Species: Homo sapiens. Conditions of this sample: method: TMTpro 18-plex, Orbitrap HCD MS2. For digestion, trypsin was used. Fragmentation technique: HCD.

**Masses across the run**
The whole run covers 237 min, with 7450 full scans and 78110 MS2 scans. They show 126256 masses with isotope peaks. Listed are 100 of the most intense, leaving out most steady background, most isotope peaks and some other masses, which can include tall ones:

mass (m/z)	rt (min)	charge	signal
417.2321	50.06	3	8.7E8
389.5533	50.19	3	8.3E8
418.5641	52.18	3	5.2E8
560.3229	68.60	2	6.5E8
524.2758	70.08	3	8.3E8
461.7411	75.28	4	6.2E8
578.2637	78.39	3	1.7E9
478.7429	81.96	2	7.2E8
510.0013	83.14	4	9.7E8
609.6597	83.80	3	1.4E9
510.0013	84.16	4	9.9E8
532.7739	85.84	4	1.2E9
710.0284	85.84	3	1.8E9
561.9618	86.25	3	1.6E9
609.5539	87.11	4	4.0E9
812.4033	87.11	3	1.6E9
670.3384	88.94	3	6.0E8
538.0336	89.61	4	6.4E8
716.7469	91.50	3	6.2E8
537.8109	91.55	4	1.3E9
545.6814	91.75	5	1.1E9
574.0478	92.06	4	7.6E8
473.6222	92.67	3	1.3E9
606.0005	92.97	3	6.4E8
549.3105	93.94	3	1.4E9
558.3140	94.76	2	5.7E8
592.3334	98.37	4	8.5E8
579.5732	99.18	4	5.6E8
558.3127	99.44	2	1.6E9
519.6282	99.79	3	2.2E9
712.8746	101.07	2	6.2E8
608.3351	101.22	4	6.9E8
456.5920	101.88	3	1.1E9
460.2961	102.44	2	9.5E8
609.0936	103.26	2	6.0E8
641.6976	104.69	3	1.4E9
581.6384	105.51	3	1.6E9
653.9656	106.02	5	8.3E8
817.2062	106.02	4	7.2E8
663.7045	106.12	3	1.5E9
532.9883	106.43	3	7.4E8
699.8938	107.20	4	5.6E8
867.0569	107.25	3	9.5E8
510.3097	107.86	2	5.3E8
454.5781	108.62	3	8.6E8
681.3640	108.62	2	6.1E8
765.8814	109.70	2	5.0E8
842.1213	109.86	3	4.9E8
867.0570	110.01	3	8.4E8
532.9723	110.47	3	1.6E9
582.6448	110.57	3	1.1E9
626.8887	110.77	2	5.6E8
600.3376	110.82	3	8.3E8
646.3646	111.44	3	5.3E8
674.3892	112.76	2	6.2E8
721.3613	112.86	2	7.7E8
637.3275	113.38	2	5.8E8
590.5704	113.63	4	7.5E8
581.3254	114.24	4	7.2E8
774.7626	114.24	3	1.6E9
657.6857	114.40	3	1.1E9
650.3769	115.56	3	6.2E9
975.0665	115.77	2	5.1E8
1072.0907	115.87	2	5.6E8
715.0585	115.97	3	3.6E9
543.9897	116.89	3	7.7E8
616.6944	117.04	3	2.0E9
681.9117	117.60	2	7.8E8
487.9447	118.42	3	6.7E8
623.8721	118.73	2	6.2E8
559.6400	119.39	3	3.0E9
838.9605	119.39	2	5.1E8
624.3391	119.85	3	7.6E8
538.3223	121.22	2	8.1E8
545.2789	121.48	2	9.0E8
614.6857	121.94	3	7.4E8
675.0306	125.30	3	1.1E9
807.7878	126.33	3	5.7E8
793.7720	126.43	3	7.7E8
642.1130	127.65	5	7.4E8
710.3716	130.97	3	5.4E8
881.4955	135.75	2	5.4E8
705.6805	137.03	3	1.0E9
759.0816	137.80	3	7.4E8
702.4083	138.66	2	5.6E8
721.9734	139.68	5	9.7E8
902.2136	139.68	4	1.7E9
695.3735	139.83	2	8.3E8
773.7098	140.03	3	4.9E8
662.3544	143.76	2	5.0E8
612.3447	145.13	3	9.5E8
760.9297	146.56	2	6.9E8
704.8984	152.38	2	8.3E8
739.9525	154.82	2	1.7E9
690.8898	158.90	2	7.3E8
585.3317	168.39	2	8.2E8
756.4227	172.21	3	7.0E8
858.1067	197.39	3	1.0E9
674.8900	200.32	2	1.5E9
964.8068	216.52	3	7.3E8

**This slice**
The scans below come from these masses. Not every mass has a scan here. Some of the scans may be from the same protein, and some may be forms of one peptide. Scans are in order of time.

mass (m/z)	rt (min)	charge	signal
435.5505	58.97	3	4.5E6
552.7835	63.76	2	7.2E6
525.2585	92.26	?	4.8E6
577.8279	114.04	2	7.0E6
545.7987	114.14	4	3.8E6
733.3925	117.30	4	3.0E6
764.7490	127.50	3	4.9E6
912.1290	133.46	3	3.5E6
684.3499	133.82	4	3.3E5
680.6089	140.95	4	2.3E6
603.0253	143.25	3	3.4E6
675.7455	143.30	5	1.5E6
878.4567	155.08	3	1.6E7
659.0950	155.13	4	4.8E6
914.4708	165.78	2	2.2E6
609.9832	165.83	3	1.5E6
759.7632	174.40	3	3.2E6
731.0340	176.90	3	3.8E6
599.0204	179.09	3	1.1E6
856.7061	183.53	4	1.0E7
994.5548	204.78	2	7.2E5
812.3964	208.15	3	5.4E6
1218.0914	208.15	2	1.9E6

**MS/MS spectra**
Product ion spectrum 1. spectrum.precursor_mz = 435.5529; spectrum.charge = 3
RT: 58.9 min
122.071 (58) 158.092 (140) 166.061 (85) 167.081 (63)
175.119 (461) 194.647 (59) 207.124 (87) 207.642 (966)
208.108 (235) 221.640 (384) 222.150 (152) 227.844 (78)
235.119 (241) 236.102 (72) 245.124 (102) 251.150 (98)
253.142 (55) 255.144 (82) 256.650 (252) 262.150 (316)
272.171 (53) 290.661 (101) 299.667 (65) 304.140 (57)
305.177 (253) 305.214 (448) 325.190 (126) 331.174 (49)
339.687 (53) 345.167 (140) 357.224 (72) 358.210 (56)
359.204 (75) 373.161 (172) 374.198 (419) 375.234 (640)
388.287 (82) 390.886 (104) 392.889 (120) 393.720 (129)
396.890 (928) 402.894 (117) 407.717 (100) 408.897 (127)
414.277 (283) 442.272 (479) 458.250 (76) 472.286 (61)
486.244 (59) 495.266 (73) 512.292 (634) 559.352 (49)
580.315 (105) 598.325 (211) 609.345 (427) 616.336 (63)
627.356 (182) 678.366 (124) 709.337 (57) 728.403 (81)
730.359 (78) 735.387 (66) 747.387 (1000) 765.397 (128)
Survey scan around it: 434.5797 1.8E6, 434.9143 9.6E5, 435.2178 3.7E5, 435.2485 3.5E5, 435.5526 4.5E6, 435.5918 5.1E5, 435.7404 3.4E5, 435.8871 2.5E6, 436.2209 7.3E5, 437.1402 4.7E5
Potential peptides:
1. [TMTpro]-HSS[Phospho]PHISR (prob. 98%)
From: Cyclin-T2 (CCNT2, O60583)
Peak identities:
ion	m/z
y1-NH3	158.092
y1	175.119
internal PH-CO	207.124
b1++	221.640
internal PH	235.119
y2-NH3	245.124
internal HI	251.150
y4++	256.650
y2	262.150
b3-H3PO4++	299.667
y5++	305.177
intact tag	305.214
y6-H3PO4++	339.687
y3-H2O	357.224
y3-NH3	358.210
y3	375.234
prec-H3PO4+++	402.894
a1	414.277
b1	442.272
y4-NH3	495.266
y4	512.292
b3-H3PO4	598.325
y5	609.345
y6-H3PO4	678.366
y7-H3PO4	765.397

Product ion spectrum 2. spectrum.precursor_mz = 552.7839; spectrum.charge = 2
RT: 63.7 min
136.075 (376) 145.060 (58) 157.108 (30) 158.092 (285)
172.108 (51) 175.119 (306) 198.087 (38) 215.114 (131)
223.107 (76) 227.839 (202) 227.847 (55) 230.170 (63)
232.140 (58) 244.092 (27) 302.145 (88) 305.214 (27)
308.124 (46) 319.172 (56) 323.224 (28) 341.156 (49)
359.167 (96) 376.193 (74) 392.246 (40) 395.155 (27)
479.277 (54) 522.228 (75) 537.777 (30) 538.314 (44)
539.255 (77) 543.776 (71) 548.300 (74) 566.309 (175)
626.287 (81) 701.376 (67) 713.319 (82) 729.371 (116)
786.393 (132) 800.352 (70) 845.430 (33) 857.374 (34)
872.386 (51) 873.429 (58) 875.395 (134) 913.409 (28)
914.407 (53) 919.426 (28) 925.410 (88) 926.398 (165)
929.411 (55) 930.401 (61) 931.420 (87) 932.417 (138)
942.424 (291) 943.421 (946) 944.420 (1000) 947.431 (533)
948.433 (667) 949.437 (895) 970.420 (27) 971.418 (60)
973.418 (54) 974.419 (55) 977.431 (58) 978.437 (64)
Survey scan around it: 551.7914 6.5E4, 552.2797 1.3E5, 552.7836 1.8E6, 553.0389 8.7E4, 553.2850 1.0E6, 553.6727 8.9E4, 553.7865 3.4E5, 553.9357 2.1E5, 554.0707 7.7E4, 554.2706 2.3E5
Potential peptides:
1. [TMTpro]-DPPDGSGR (prob. 60%)
2. none of these (prob. 40%)
From: CDKN2AIP N-terminal-like protein (CDKN2AIPNL, Q96HQ2), if the peptide is right
Peak identities:
ion	m/z
y1-H2O	157.108
y1-NH3	158.092
y1	175.119
y2-NH3	215.114
y2	232.140
y3-NH3	302.145
intact tag	305.214
y3	319.172
y4-NH3	359.167
y4	376.193
a1	392.246
prec-H2O++	543.776
a4	701.376
b4	729.371
b5	786.393
a6	845.430
b6	873.429

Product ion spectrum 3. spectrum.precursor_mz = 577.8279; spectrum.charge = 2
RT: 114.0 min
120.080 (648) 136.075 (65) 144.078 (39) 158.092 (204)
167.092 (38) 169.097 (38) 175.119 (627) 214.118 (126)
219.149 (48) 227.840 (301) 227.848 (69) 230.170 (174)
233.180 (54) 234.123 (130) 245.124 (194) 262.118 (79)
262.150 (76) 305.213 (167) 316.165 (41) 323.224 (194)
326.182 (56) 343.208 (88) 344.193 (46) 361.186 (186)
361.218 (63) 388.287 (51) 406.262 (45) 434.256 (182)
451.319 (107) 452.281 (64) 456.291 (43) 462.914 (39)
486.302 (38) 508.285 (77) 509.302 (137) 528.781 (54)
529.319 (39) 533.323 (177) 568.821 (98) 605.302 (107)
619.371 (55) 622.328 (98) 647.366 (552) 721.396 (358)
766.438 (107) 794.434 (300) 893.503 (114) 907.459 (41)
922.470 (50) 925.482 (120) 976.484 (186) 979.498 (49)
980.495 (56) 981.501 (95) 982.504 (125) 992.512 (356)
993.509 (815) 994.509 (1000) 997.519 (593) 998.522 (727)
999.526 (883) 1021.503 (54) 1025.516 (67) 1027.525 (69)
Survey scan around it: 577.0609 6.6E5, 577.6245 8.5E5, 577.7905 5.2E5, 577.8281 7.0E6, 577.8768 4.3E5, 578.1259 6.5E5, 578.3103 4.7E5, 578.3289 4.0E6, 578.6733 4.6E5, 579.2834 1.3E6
Potential peptides:
1. [TMTpro]-EVNFVSR (prob. 99%)
From: NEDD4-binding protein 1 (N4BP1, O75113)
Peak identities:
ion	m/z
immonium F	120.080
y1-NH3	158.092
y1	175.119
y2-NH3	245.124
y2	262.150
intact tag	305.213
y3-H2O	343.208
y3-NH3	344.193
internal VNF	361.186
y3	361.218
a1	406.262
b1	434.256
y4	508.285
b2	533.323
prec-H2O++	568.821
y5-NH3	605.302
a3	619.371
y5	622.328
b3	647.366
y6	721.396
a4	766.438
b4	794.434
b5	893.503

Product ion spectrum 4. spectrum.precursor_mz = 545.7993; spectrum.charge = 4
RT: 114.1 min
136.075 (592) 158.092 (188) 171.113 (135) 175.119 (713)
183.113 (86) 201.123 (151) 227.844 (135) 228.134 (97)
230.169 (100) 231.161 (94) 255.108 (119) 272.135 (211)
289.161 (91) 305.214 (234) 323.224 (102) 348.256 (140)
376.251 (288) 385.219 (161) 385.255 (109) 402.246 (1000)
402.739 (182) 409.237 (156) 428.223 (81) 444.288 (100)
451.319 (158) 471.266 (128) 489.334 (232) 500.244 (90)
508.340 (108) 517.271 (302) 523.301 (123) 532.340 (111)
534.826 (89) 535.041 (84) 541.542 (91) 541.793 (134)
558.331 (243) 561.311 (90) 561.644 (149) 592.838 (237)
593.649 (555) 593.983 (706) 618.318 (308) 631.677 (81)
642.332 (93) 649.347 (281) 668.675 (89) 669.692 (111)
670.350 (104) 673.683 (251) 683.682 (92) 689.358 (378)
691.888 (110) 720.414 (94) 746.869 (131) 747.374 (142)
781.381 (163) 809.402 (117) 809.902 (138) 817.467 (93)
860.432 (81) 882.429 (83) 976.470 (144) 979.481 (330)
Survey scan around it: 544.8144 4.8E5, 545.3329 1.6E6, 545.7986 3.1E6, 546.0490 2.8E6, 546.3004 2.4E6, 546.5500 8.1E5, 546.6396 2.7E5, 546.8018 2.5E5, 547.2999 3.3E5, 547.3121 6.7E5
Potential peptides:
1. [TMTpro]-RNLDIERPTYTN[Deamidated]LNR (prob. 98%)
From: Tubulin alpha-1A chain (TUBA1A, Q71U36) (or a close relative)
Peak identities:
ion	m/z
immonium Y	136.075
y1-NH3	158.092
y1	175.119
internal NL	228.134
b1++	231.161
y2-NH3	272.135
y2	289.161
intact tag	305.214
y3-NH3	385.219
y3	402.246
y4-NH3	500.244
y4	517.271
b6++	523.301
prec-NH3++++	541.542
prec-NH3++++ 13C	541.793
b2-NH3	558.331
b7-NH3++	592.838
b12+++	593.649
b12+++ 13C	593.983
y5	618.318
y11++	689.358
b9-NH3++	691.888
y12++	746.869
y12++ 13C	747.374
y6	781.381
y14++	860.432
y7	882.429
y8	979.481

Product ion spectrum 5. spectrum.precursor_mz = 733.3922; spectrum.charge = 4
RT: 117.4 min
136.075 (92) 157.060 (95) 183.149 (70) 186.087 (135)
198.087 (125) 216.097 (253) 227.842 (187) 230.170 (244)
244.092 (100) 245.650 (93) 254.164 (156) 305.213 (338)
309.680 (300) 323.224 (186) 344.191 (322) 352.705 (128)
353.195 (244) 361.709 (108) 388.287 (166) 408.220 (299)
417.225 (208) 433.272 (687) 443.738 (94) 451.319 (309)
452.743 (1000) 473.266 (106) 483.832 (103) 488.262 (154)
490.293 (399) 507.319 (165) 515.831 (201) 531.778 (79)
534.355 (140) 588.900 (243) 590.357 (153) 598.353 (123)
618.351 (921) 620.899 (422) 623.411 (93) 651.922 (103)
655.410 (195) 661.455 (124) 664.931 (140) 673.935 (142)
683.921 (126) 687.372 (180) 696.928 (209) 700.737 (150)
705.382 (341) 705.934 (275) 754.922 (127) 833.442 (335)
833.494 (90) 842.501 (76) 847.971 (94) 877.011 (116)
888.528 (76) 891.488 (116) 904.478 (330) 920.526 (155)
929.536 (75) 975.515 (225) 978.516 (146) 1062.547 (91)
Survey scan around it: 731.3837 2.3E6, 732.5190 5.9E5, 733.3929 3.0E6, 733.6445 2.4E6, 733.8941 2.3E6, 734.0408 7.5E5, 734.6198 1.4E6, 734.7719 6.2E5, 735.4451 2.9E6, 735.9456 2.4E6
Potential peptides:
1. [TMTpro]-QGQSQAASSSSVTS[Phospho]PIK[TMTpro]M[Oxidation]K[TMTpro] (prob. 98%)
From: Cyclin-T2 (CCNT2, O60583)
Peak identities:
ion	m/z
internal GQ	186.087
internal QS-H2O	198.087
internal QS	216.097
intact tag	305.213
b1	433.272
y1	451.319
b2-NH3	473.266
y3-CH4SO++	483.832
b2	490.293
y3-NH3++	507.319
y3++	515.831
y2-CH4SO	534.355
y5-CH4SO++	588.900
a3	590.357
y2	598.353
b3	618.351
y5++	620.899
y6-H3PO4++	655.410
b4-H2O	687.372
b4	705.382
y7-H3PO4++	705.934
y7++	754.922
b5	833.442
y10-H3PO4++	842.501
y9++	847.971
y10++	891.488
b6	904.478
y12-H3PO4++	929.536
b7	975.515
y12++	978.516
b8	1062.547

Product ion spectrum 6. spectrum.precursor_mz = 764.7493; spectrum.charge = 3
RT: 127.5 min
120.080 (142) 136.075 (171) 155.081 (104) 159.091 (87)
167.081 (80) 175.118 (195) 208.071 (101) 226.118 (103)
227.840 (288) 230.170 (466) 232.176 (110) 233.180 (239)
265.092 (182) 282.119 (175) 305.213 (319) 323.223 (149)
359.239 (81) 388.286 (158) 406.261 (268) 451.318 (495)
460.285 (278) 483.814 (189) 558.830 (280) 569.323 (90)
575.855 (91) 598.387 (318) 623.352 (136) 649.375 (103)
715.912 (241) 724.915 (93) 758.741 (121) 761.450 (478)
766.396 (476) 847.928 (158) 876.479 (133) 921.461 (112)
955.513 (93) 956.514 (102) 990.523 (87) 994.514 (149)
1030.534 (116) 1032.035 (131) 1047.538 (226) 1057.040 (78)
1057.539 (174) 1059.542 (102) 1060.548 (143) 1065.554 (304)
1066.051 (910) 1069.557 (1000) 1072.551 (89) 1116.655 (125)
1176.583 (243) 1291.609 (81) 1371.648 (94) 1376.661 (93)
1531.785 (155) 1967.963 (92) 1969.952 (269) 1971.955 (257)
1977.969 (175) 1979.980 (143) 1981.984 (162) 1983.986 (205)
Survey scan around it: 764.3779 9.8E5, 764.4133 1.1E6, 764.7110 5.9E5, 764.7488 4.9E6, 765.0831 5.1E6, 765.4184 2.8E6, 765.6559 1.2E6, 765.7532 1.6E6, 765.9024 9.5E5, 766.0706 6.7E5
Potential peptides:
1. [TMTpro]-TYK[TMTpro]DEGNDYFK[TMTpro] (prob. 99%)
From: Tetratricopeptide repeat protein 4 (TTC4, O95801)
Peak identities:
ion	m/z
immonium F	120.080
immonium Y	136.075
intact tag	305.213
b1	406.261
y1	451.318
b4++	558.830
b2	569.323
y2	598.387
b5++	623.352
prec-H2O+++	758.741
y3	761.450
b8++	766.396
b9++	847.928
y4	876.479
b10++	921.461
y5	990.523
y6	1047.538
b4	1116.655
y7	1176.583
y8	1291.609
b8	1531.785

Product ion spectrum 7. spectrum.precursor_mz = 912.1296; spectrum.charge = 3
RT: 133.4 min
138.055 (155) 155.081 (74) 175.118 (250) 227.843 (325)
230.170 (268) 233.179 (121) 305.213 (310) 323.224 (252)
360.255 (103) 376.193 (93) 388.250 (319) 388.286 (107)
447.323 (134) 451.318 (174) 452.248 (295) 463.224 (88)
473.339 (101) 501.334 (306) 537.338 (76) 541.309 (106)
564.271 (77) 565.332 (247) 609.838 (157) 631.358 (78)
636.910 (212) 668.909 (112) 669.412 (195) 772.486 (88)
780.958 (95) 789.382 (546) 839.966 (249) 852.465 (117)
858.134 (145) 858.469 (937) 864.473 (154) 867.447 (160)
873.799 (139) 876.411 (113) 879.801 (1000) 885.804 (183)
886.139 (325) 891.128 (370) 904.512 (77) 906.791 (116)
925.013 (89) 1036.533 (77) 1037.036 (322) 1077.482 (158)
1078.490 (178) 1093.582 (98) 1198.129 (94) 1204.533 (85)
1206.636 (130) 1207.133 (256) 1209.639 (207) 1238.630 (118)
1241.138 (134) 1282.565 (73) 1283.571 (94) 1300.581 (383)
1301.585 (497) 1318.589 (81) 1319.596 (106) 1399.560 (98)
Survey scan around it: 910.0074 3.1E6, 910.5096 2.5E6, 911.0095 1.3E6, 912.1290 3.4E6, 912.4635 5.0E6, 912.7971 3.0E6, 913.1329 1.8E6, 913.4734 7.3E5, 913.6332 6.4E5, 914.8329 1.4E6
Potential peptides:
1. [TMTpro]-M[Oxidation]IPLEK[TMTpro]PGS[Phospho]GGSSPGATSGSGR (prob. 90%)
2. [TMTpro]-M[Oxidation]IPLEK[TMTpro]PGSGGS[Phospho]SPGATSGSGR (prob. 5%)
From: Serine/threonine-protein kinase 17A (STK17A, Q9UEE5)
Peak identities, taking the likeliest candidate:
ion	m/z
y1	175.118
intact tag	305.213
y4	376.193
b1	452.248
y5	463.224
b2-CH4SO	501.334
a2	537.338
y6	564.271
b2	565.332
b6++	668.909
internal PLEK[TMTpro]	772.486
y9	789.382
y10	876.411
b5	904.512
y20-H3PO4++	1036.533
y13	1077.482
y13 13C	1078.490
y16-H3PO4	1300.581
y16-H3PO4 13C	1301.585

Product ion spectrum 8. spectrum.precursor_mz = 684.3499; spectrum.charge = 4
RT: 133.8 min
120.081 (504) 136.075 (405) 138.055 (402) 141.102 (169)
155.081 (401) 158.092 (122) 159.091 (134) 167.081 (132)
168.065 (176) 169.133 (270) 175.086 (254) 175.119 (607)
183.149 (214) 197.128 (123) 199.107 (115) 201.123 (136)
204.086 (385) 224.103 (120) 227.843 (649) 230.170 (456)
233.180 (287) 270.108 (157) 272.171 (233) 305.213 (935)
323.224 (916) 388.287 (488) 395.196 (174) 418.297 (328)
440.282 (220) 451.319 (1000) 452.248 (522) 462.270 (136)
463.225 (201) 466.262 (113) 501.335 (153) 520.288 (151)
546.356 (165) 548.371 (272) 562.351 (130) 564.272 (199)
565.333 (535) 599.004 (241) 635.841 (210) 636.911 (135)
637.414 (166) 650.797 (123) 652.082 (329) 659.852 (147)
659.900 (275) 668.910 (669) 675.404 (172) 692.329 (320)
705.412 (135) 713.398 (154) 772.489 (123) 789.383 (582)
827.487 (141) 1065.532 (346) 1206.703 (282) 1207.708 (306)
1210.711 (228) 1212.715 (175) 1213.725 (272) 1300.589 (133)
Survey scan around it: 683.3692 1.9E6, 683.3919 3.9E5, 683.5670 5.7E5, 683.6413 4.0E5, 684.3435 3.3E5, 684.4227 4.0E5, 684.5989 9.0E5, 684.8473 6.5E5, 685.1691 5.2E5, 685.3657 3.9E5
The same neutral mass as scan 7, at another charge and at about the same time. A modification may sit on another residue here, which would move the fragments between the two sites. Recurring here: that scan's b1, b2, b6++, y1, y5, y6 and y9.
Potential peptides:
1. [TMTpro]-M[Oxidation]IPLEK[TMTpro]PGSGGSS[Phospho]PGATSGSGR (prob. 65%)
2. [TMTpro]-M[Oxidation]IPLEK[TMTpro]PGS[Phospho]GGSSPGATSGSGR (prob. 10%)
3. [TMTpro]-M[Oxidation]IPLEK[TMTpro]PGSGGS[Phospho]SPGATSGSGR (prob. 10%)
From: Serine/threonine-protein kinase 17A (STK17A, Q9UEE5)
Peak identities, taking the likeliest candidate:
ion	m/z
y1-NH3	158.092
y1	175.119
intact tag	305.213
y9++	395.196
b1	452.248
y5	463.225
b2-CH4SO	501.335
y6	564.272
b2	565.333
y16-H3PO4++	650.797
prec-H3PO4++++	659.852
b6-H2O++	659.900
b6++	668.910
y8	692.329
internal PLEK[TMTpro]	772.489
y9	789.383
y16-H3PO4	1300.589

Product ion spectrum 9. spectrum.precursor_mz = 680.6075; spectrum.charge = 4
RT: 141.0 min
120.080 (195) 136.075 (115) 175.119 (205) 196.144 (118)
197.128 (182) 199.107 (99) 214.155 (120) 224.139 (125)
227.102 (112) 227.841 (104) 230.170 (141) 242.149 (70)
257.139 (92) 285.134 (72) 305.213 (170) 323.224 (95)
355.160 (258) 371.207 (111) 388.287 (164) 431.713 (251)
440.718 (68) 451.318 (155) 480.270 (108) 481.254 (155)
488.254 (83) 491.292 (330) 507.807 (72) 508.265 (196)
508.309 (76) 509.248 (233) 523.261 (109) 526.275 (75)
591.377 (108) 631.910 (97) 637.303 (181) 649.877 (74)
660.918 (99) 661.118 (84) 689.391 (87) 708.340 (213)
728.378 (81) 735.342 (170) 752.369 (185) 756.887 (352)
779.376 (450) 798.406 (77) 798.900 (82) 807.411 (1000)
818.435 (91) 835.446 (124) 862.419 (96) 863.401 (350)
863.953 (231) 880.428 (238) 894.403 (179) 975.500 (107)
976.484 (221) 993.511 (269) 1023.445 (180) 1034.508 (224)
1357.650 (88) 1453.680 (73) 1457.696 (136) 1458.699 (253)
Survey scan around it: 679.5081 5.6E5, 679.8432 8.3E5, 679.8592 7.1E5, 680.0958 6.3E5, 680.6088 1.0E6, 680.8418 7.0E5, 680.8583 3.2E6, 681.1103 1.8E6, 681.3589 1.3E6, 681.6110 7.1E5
Potential peptides:
1. QLFHPEQLITGK[TMTpro]EDAANNYAR (prob. 99%)
From: Tubulin alpha-1A chain (TUBA1A, Q71U36) (or a close relative)
Peak identities:
ion	m/z
immonium F	120.080
immonium Y	136.075
y1	175.119
internal PE-CO	199.107
a2	214.155
b2-H2O	224.139
internal PE	227.102
b2	242.149
internal FH-CO	257.139
internal FH	285.134
intact tag	305.213
internal PEQ	355.160
b3-H2O	371.207
b7-H2O++	431.713
b7++	440.718
b8-H2O++	488.254
b4-H2O	508.265
b4-NH3	509.248
y4	523.261
b4	526.275
internal TGK[TMTpro]	591.377
y5	637.303
y6	708.340
y10++	728.378
b6-NH3	735.342
b6	752.369
y11++	756.887
y7	779.376
y12-H2O++	798.406
y12-NH3++	798.900
y12++	807.411
b7-H2O	862.419
b7-NH3	863.401
y13++	863.953
b7	880.428
y8	894.403
b8-H2O	975.500
b8-NH3	976.484
b8	993.511
y9	1023.445

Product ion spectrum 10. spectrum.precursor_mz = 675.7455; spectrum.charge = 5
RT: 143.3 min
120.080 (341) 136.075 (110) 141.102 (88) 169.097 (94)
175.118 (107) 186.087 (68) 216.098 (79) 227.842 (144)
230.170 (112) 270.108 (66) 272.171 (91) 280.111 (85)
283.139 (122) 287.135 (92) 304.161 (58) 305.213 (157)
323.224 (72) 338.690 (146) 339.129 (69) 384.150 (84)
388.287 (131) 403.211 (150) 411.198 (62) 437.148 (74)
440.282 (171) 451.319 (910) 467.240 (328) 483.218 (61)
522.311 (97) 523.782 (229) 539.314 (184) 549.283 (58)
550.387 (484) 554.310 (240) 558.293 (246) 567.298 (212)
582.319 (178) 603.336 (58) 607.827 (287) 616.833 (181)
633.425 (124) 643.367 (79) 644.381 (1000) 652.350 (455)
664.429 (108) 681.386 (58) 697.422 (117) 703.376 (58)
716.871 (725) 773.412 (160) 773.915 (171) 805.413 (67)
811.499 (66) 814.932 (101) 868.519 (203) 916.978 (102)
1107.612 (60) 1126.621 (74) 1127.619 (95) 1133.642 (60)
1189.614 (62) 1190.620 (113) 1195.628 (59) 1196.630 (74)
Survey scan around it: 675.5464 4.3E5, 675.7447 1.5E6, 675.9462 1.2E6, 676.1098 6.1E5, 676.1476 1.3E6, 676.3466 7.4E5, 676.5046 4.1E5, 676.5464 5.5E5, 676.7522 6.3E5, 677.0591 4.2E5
Potential peptides:
1. [TMTpro]-AYHEQLSVAEITNAC[Carbamidomethyl]FEPANQM[Oxidation]VK[TMTpro] (prob. 99%)
From: Tubulin alpha-1A chain (TUBA1A, Q71U36) (or a close relative)
Peak identities:
ion	m/z
immonium F	120.080
immonium Y	136.075
internal PA-CO	141.102
internal PA	169.097
internal NA	186.087
internal TN	216.098
internal PAN	283.139
internal TNA	287.135
intact tag	305.213
b3++	338.690
b4++	403.211
internal PANQ	411.198
internal C[Carbamidomethyl]FE	437.148
y1	451.319
b5++	467.240
y7-CH4SO++	522.311
b6++	523.782
b2	539.314
y2	550.387
y7++	554.310
b7-H2O++	558.293
b7++	567.298
b8-H2O++	607.827
b8++	616.833
y3-CH4SO	633.425
b9++	652.350
y3	697.422
b10++	716.871
b11++	773.412
b11++ 13C	773.915
b4	805.413
b12-H2O++	814.932
y7	1107.612

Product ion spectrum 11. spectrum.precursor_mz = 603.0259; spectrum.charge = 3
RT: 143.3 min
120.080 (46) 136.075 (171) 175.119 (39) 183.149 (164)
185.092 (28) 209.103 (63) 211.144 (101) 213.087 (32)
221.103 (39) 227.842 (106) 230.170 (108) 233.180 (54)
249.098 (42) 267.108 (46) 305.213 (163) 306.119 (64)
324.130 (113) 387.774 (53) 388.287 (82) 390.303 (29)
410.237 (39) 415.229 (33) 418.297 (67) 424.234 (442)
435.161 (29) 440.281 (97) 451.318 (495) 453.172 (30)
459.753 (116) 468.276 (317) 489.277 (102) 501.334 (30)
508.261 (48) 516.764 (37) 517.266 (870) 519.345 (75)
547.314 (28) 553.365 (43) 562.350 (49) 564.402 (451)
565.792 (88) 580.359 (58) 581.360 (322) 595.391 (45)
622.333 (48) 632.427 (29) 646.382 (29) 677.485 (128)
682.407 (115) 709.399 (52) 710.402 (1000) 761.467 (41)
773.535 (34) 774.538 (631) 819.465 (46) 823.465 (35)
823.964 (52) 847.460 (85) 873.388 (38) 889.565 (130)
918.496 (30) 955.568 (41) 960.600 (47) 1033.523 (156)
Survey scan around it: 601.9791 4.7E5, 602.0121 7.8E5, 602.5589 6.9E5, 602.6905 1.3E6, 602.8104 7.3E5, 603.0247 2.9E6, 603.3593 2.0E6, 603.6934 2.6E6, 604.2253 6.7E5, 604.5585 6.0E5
Potential peptides:
1. [TMTpro]-YLEHADPLLK[TMTpro] (prob. 99%)
From: Mitochondrial inner membrane m-AAA protease component AFG3L2 (AFG3L2, Q9Y4W6)
Peak identities:
ion	m/z
immonium Y	136.075
internal PL-CO	183.149
internal DP-CO	185.092
internal HA	209.103
internal PL	211.144
internal DP	213.087
internal EH-H2O	249.098
internal EH	267.108
intact tag	305.213
internal HAD	324.130
y4++	387.774
b4-H2O++	415.229
b4++	424.234
a1	440.281
y1	451.318
internal EHAD	453.172
b5++	459.753
b1	468.276
b6-H2O++	508.261
b6++	517.266
a2	553.365
y2	564.402
b7++	565.792
b2	581.360
b8++	622.333
y3	677.485
a3	682.407
b3	710.402
y4	774.538
a4	819.465
b4	847.460
y5	889.565
b5	918.496
y6	960.600
b6	1033.523

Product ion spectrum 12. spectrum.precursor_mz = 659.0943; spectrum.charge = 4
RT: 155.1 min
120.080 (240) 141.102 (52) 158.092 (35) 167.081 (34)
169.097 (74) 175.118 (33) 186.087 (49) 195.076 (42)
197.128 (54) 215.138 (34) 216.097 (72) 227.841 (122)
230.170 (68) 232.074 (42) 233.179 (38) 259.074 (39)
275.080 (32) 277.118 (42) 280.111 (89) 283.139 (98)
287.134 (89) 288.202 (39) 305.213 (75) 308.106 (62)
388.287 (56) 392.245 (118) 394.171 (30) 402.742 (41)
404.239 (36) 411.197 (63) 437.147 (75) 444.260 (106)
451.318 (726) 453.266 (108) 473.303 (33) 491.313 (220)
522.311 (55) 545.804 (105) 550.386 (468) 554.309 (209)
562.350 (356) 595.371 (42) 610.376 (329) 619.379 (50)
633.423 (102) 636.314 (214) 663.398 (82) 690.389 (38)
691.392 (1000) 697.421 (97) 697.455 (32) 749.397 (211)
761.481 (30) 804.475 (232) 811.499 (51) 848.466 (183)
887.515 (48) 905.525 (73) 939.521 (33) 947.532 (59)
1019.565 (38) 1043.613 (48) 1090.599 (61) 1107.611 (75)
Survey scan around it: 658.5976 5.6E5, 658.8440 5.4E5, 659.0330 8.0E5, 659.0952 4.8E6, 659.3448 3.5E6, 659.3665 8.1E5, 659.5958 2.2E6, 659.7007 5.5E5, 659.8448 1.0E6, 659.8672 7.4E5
Compared with scan 10, the neutral mass is about 741.34 Da lighter. Recurring here: that scan's y1, y2, y3, y7 and y7++.
Potential peptides:
1. [TMTpro]-SVAEITNAC[Carbamidomethyl]FEPANQM[Oxidation]VK[TMTpro] (prob. 99%)
From: Tubulin alpha-1A chain (TUBA1A, Q71U36) (or a close relative)
Peak identities:
ion	m/z
immonium F	120.080
internal PA-CO	141.102
internal NA-CO	158.092
internal PA	169.097
internal NA	186.087
internal IT-H2O	197.128
internal IT	215.138
internal TN	216.097
internal AC[Carbamidomethyl]	232.074
internal FE	277.118
internal C[Carbamidomethyl]F-CO	280.111
internal PAN	283.139
internal TNA	287.134
intact tag	305.213
internal C[Carbamidomethyl]F	308.106
b1	392.245
internal PANQ	411.197
internal C[Carbamidomethyl]FE	437.147
y1	451.318
b2-H2O	473.303
b2	491.313
y7-CH4SO++	522.311
y2	550.386
y7++	554.309
b3	562.350
y3-CH4SO	633.423
a4	663.398
b4	691.392
y3	697.421
y4-CH4SO	761.481
b5	804.475
b6-H2O	887.515
b6	905.525
y5	939.521
b7	1019.565
y7-CH4SO	1043.613
b8	1090.599
y7	1107.611

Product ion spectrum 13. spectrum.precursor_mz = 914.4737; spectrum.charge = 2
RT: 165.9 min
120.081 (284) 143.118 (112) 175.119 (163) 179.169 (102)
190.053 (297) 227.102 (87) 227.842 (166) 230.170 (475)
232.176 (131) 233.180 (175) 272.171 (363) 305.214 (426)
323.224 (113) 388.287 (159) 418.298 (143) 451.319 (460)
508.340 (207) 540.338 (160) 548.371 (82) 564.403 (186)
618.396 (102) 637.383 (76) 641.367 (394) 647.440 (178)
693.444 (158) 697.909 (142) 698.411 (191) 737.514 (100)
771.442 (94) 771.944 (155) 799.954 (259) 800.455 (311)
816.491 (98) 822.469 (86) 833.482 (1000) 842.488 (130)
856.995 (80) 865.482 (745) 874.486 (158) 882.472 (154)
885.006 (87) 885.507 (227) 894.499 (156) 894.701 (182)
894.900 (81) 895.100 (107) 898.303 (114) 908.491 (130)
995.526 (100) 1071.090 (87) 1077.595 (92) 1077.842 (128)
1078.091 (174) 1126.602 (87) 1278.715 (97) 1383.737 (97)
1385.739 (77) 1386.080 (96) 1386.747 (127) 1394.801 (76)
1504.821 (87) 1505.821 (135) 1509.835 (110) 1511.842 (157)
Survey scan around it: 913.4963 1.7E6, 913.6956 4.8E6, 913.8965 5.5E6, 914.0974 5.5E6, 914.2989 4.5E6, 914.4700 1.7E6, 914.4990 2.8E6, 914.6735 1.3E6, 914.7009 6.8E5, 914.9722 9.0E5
Potential peptides:
1. [TMTpro]-M[Oxidation]GLLSPSGIGGVS[Phospho]PR (prob. 75%)
2. [TMTpro]-M[Oxidation]GLLSPS[Phospho]GIGGVSPR (prob. 10%)
From: Protein Smaug homolog 2 (SAMD4B, Q5PRF9)
Peak identities, taking the likeliest candidate:
ion	m/z
y1	175.119
y2	272.171
intact tag	305.214
b5	822.469
prec-H3PO4++	865.482
prec-CH4SO++	882.472
y10-H3PO4	908.491
y11-H3PO4	995.526
y14-H3PO4	1278.715

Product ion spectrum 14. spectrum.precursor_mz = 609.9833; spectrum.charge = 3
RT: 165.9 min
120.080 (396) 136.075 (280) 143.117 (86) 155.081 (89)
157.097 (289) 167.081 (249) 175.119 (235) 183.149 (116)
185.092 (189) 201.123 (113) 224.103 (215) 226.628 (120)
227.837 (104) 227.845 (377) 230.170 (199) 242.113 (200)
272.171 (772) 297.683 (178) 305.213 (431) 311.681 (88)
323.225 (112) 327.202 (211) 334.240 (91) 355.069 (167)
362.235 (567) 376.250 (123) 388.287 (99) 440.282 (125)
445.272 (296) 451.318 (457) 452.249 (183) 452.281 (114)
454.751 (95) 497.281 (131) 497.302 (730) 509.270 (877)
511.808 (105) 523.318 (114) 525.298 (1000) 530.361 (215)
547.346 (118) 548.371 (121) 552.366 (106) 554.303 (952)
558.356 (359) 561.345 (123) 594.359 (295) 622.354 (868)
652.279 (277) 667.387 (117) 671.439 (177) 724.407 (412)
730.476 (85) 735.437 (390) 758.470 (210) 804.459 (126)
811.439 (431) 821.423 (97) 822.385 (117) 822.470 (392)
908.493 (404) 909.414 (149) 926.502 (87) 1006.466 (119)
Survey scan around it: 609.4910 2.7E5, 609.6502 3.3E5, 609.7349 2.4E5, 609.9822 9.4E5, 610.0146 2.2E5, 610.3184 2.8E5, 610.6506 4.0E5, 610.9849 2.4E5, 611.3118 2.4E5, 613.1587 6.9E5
Potential peptides:
1. [TMTpro]-M[Oxidation]GLLSPSGIGGVS[Phospho]PR (prob. 99%)
From: Protein Smaug homolog 2 (SAMD4B, Q5PRF9)
Peak identities:
ion	m/z
internal GV	157.097
internal SP-H2O	167.081
y1	175.119
internal SP	185.092
internal LS	201.123
internal PSG-H2O	224.103
internal PSG	242.113
y2	272.171
intact tag	305.213
internal IGGV	327.202
b2-CH4SO	445.272
b1	452.249
y10-H3PO4++	454.751
y5-H3PO4	497.281
b2	509.270
y6-H3PO4	554.303
b3-CH4SO	558.356
a3	594.359
b3	622.354
y6	652.279
y7-H3PO4	667.387
b4-CH4SO	671.439
y8-H3PO4	724.407
b4	735.437
b5-CH4SO	758.470
b5-H2O	804.459
y9-H3PO4	811.439
y8	822.385
b5	822.470
y10-H3PO4	908.493
y9	909.414
y10	1006.466

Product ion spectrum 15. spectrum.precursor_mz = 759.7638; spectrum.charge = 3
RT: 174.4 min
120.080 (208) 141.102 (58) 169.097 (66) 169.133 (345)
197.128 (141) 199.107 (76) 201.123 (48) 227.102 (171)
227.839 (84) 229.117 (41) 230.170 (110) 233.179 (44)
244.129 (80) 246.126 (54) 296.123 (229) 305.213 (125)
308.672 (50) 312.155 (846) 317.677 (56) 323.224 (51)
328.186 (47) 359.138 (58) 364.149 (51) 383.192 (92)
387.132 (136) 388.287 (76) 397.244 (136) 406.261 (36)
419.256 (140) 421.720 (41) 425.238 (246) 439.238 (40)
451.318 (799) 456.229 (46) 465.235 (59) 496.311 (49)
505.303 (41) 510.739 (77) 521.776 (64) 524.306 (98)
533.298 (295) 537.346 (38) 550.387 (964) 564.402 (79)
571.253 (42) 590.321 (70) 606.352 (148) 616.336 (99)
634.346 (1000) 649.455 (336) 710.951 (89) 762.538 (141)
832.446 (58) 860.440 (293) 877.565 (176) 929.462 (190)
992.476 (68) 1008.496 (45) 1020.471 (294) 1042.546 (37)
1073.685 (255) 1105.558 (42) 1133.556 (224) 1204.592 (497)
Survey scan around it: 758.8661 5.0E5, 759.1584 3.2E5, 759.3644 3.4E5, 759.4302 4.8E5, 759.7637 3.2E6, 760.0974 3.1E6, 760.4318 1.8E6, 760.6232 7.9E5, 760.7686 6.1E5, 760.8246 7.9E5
Potential peptides:
1. [TMTpro]-NNTPEC[Carbamidomethyl]LAPVDLVVK[TMTpro] (prob. 99%)
From: Abasic site processing protein HMCES (HMCES, Q96FZ2)
Peak identities:
ion	m/z
internal AP-CO	141.102
internal AP	169.097
internal PV-CO	169.133
internal PV	197.128
internal TP	199.107
internal DL-CO	201.123
internal PE	227.102
internal DL	229.117
intact tag	305.213
internal PVD	312.155
internal VDL	328.186
internal APVD	383.192
internal PEC[Carbamidomethyl]	387.132
b1	419.256
internal PVDL	425.238
y1	451.318
a2	505.303
internal PVDLV	524.306
b2	533.298
y7++	537.346
y2	550.387
internal PEC[Carbamidomethyl]LA	571.253
a3	606.352
b3-H2O	616.336
b3	634.346
y3	649.455
y4	762.538
a5	832.446
b5	860.440
y5	877.565
a6	992.476
b6	1020.471
y7	1073.685
a7	1105.558
b7	1133.556
b8	1204.592

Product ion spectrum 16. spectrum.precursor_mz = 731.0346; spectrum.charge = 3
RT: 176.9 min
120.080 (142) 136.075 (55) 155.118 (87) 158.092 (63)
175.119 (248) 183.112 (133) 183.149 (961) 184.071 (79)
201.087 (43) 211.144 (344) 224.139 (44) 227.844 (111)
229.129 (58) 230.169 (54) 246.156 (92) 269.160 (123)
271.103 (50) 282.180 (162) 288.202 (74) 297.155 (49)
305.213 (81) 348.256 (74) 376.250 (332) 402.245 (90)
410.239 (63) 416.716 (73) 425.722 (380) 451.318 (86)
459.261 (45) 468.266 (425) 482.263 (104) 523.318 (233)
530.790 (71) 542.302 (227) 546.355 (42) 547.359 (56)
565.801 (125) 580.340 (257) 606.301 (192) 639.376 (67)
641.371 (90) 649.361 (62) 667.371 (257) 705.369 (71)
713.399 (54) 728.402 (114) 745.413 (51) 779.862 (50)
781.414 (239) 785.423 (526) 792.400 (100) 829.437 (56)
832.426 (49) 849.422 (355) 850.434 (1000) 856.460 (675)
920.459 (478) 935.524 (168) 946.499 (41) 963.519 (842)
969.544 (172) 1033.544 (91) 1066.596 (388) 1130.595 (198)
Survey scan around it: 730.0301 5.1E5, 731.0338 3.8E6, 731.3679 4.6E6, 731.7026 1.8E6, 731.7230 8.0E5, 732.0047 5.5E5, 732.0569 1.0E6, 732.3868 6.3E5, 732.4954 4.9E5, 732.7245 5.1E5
Potential peptides:
1. [TMTpro]-AFGSNS[Phospho]LPIAGSVGM[Oxidation]GVAR (prob. 99%)
From: Protein Smaug homolog 2 (SAMD4B, Q5PRF9)
Peak identities:
ion	m/z
immonium F	120.080
y1-NH3	158.092
y1	175.119
internal LP-CO	183.149
internal LP	211.144
y2-NH3	229.129
y2	246.156
internal PIA	282.180
intact tag	305.213
a1	348.256
b1	376.250
y4	402.245
b2	523.318
y6-CH4SO	542.302
y12++	565.801
b3	580.340
y6	606.301
a4	639.376
y7-CH4SO	641.371
b4-H2O	649.361
b4	667.371
y7	705.369
y8-CH4SO	728.402
b5	781.414
y9-CH4SO	785.423
y8	792.400
y9	849.422
b6-H3PO4	850.434
y10-CH4SO	856.460
y10	920.459
b7-H3PO4	963.519
y11-CH4SO	969.544
y11	1033.544
y12-CH4SO	1066.596
y12	1130.595

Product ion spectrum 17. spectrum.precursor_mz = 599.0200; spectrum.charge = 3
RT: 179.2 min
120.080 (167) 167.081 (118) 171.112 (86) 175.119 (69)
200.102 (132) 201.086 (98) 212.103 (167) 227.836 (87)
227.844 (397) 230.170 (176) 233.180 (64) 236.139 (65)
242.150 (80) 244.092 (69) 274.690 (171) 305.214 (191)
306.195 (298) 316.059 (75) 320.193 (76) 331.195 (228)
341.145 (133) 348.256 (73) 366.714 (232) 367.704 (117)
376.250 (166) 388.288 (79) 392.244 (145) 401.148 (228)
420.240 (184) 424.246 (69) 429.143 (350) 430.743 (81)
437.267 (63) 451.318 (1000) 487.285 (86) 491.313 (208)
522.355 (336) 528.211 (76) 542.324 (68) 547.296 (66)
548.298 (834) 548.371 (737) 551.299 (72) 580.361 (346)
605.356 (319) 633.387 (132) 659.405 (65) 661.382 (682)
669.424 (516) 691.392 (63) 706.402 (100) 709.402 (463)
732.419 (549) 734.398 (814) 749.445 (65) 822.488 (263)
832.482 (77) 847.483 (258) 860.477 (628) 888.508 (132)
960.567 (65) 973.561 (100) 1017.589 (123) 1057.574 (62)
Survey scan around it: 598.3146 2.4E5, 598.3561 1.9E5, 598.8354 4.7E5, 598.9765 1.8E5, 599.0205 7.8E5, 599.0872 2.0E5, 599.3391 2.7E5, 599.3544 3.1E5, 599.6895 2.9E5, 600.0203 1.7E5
Potential peptides:
1. [TMTpro]-DQLAQLLEEK[TMTpro] (prob. 99%)
From: Centromere-associated protein E (CENPE, Q02224)
Peak identities:
ion	m/z
intact tag	305.214
a1	392.244
b1	420.240
y1	451.318
b2	548.298
y2	580.361
a3	633.387
b3	661.382
y3-H2O	691.392
y3	709.402
b4	732.419
y4	822.488
a5	832.482
b5	860.477
b6	973.561

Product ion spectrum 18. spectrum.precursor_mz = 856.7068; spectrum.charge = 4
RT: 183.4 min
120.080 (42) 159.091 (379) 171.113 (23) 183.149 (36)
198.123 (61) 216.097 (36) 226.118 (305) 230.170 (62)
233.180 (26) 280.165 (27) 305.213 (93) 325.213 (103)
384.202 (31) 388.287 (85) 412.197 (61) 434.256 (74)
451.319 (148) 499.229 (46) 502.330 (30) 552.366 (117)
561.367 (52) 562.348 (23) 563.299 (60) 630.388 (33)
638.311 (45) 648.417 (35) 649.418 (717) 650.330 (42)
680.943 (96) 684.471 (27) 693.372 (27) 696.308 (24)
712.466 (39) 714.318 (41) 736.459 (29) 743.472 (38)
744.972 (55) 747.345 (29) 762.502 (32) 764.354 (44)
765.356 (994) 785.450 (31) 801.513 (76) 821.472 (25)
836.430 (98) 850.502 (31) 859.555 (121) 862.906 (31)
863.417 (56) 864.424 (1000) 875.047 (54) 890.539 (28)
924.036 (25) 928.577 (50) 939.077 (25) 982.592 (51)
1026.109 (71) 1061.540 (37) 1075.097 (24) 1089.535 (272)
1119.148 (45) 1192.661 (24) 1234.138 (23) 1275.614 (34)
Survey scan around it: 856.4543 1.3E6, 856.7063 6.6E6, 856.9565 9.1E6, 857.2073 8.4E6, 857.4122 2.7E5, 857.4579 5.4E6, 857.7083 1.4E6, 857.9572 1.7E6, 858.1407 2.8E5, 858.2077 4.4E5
Potential peptides:
1. [TMTpro]-EESDVPQWSSQFLQK[TMTpro]S[Phospho]PLPTK[TMTpro] (prob. 99%)
From: Abasic site processing protein HMCES (HMCES, Q96FZ2)
Peak identities:
ion	m/z
immonium F	120.080
immonium W	159.091
internal PQ-CO	198.123
internal SQ	216.097
internal PQ	226.118
intact tag	305.213
y3++	325.213
internal PQW	412.197
b1	434.256
y1	451.319
internal PQWS	499.229
y2	552.366
internal QK[TMTpro]	561.367
b2	563.299
y3	649.418
b3	650.330
y7-H3PO4++	680.943
internal PQWSSQ	714.318
y8-H3PO4++	744.972
b4-H2O	747.345
y4	762.502
b4	765.356
y8-NH3++	785.450
y9-H3PO4++	801.513
a5	836.430
y9++	850.502
y5	859.555
b5	864.424
y10-H3PO4++	875.047
y10++	924.036
y6-H3PO4	928.577
y11-H3PO4++	939.077
y12-H3PO4++	982.592
y13-H3PO4++	1026.109
a7	1061.540
y13++	1075.097
b7	1089.535
y14-H3PO4++	1119.148
b16-H3PO4++	1234.138
b8	1275.614

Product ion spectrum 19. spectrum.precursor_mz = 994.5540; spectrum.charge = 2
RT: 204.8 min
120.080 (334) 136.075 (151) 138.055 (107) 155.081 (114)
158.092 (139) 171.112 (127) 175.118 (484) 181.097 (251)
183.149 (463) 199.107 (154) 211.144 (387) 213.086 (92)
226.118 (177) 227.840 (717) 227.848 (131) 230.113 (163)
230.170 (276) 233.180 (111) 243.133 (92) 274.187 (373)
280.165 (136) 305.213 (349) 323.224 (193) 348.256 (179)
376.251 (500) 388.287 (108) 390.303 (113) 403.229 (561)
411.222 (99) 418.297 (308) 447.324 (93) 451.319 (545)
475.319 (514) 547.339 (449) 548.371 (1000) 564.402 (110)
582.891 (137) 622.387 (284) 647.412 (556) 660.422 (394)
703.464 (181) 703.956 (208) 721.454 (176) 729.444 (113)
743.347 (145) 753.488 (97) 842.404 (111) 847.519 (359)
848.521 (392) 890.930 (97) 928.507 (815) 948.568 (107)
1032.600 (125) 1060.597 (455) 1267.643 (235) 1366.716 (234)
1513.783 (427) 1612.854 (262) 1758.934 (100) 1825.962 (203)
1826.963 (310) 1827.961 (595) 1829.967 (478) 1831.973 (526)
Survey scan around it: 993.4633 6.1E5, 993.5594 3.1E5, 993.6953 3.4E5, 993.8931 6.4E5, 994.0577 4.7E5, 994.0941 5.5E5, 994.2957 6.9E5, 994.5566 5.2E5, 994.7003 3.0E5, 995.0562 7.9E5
Potential peptides:
1. [TMTpro]-AVFVDLE[Dehydrated]PTVIDEVR (prob. 60%)
2. [TMTpro]-AVFVD[Dehydrated]LEPTVIDEVR (prob. 25%)
From: Tubulin alpha-1A chain (TUBA1A, Q71U36) (or a close relative)
Peak identities, taking the likeliest candidate:
ion	m/z
immonium F	120.080
y1-NH3	158.092
y1	175.118
y2	274.187
intact tag	305.213
a1	348.256
b1	376.251
y3	403.229
a2	447.324
b2	475.319
b3	622.387
b4	721.454
y8	928.507
a7	1032.600
b7	1060.597
y11	1267.643
y12	1366.716
y13	1513.783
y14	1612.854

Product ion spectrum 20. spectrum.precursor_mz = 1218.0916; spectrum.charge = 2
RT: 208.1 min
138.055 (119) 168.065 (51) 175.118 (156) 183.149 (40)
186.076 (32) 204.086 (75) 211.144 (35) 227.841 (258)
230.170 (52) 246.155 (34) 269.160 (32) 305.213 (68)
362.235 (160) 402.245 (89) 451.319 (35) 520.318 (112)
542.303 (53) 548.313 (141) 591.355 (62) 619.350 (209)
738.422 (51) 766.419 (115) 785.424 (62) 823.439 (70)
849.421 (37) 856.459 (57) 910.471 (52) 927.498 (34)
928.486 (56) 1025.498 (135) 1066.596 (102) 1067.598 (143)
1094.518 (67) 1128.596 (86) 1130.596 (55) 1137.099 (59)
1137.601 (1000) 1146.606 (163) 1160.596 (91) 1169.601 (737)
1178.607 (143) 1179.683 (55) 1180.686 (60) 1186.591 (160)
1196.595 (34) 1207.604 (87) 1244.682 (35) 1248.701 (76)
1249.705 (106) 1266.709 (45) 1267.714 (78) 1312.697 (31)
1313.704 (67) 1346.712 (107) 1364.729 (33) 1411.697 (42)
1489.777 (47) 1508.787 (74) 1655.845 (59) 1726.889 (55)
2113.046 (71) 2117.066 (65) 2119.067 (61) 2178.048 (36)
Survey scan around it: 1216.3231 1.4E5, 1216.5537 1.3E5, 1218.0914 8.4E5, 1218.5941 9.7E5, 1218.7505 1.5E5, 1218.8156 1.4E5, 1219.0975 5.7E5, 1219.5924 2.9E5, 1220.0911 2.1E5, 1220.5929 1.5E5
Relative to scan 16, the neutral mass is about 244.09 Da heavier. Shared peaks include scan 16's y1, y2, y4, y9 and y12. Shifted by that mass: scan 16's b5 to 1025.498 (b7 here).
Potential peptides:
1. [TMTpro]-GWAFGSN[Deamidated]S[Phospho]LPIAGSVGM[Oxidation]GVAR (prob. 90%)
From: Protein Smaug homolog 2 (SAMD4B, Q5PRF9)
Peak identities:
ion	m/z
y1	175.118
y2	246.155
intact tag	305.213
b1	362.235
y4	402.245
a2	520.318
y6-CH4SO	542.303
b2	548.313
a3	591.355
b3	619.350
a4	738.422
b4	766.419
y9-CH4SO	785.424
b5	823.439
y9	849.421
y10-CH4SO	856.459
b6	910.471
b7	1025.498
y12-CH4SO	1066.596
b8-H3PO4	1094.518
y12	1130.596
y13-CH4SO	1179.683
y13-CH4SO 13C	1180.686
b9-H3PO4	1207.604
y14-H3PO4	1312.697

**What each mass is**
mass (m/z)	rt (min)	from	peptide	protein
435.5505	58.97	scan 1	[TMTpro]-HSS[Phospho]PHISR	CCNT2
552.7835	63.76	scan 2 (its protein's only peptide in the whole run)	[TMTpro]-DPPDGSGR (uncertain)	CDKN2AIPNL, if the peptide is right (rests on one peptide)
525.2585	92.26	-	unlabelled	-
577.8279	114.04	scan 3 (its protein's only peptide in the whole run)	[TMTpro]-EVNFVSR	N4BP1 (rests on one peptide)
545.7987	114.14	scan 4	[TMTpro]-RNLDIERPTYTN[Deamidated]LNR	TUBA1A (or a close relative)
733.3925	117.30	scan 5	[TMTpro]-QGQSQAASSSSVTS[Phospho]PIK[TMTpro]M[Oxidation]K[TMTpro]	CCNT2
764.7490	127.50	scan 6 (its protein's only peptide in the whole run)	[TMTpro]-TYK[TMTpro]DEGNDYFK[TMTpro]	TTC4 (rests on one peptide)
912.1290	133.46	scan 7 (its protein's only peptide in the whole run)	[TMTpro]-M[Oxidation]IPLEK[TMTpro]PGS[Phospho]GGSSPGATSGSGR (site uncertain)	STK17A (rests on one peptide)
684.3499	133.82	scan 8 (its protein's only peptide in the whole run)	[TMTpro]-M[Oxidation]IPLEK[TMTpro]PGSGGSS[Phospho]PGATSGSGR (site uncertain)	STK17A (rests on one peptide)
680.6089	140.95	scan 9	QLFHPEQLITGK[TMTpro]EDAANNYAR	TUBA1A (or a close relative)
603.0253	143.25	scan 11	[TMTpro]-YLEHADPLLK[TMTpro]	AFG3L2
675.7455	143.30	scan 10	[TMTpro]-AYHEQLSVAEITNAC[Carbamidomethyl]FEPANQM[Oxidation]VK[TMTpro]	TUBA1A (or a close relative)
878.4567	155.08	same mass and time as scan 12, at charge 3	[TMTpro]-SVAEITNAC[Carbamidomethyl]FEPANQM[Oxidation]VK[TMTpro]	TUBA1A (or a close relative)
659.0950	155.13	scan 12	[TMTpro]-SVAEITNAC[Carbamidomethyl]FEPANQM[Oxidation]VK[TMTpro]	TUBA1A (or a close relative)
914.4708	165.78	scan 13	[TMTpro]-M[Oxidation]GLLSPSGIGGVS[Phospho]PR (site uncertain)	SAMD4B
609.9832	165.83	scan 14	[TMTpro]-M[Oxidation]GLLSPSGIGGVS[Phospho]PR	SAMD4B
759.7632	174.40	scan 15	[TMTpro]-NNTPEC[Carbamidomethyl]LAPVDLVVK[TMTpro]	HMCES
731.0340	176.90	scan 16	[TMTpro]-AFGSNS[Phospho]LPIAGSVGM[Oxidation]GVAR	SAMD4B
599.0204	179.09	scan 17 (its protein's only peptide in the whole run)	[TMTpro]-DQLAQLLEEK[TMTpro]	CENPE (rests on one peptide)
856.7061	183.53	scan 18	[TMTpro]-EESDVPQWSSQFLQK[TMTpro]S[Phospho]PLPTK[TMTpro]	HMCES
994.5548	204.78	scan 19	[TMTpro]-AVFVDLE[Dehydrated]PTVIDEVR (site uncertain)	TUBA1A (or a close relative)
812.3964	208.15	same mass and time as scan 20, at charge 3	[TMTpro]-GWAFGSN[Deamidated]S[Phospho]LPIAGSVGM[Oxidation]GVAR	SAMD4B
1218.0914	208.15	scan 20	[TMTpro]-GWAFGSN[Deamidated]S[Phospho]LPIAGSVGM[Oxidation]GVAR	SAMD4B

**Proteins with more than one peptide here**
- Scans 1 and 5: 2 peptides of Cyclin-T2 (CCNT2, O60583). These scans cover residues 467-485 and 547-554 of its 730 residues.
- Scans 4, 9, 10, 12 and 19: 5 peptides of Tubulin alpha-1A chain (TUBA1A, Q71U36). These scans cover residues 65-79, 85-105, 215-229 and 281-304 of its 451 residues. Each could also come from a close relative.
- Scans 13, 14, 16 and 20: 3 peptides of Protein Smaug homolog 2 (SAMD4B, Q5PRF9). These scans cover residues 550-570 and 588-602 of its 694 residues.
- Scans 15 and 18: 2 peptides of Abasic site processing protein HMCES (HMCES, Q96FZ2). These scans cover residues 261-275 and 307-327 of its 354 residues.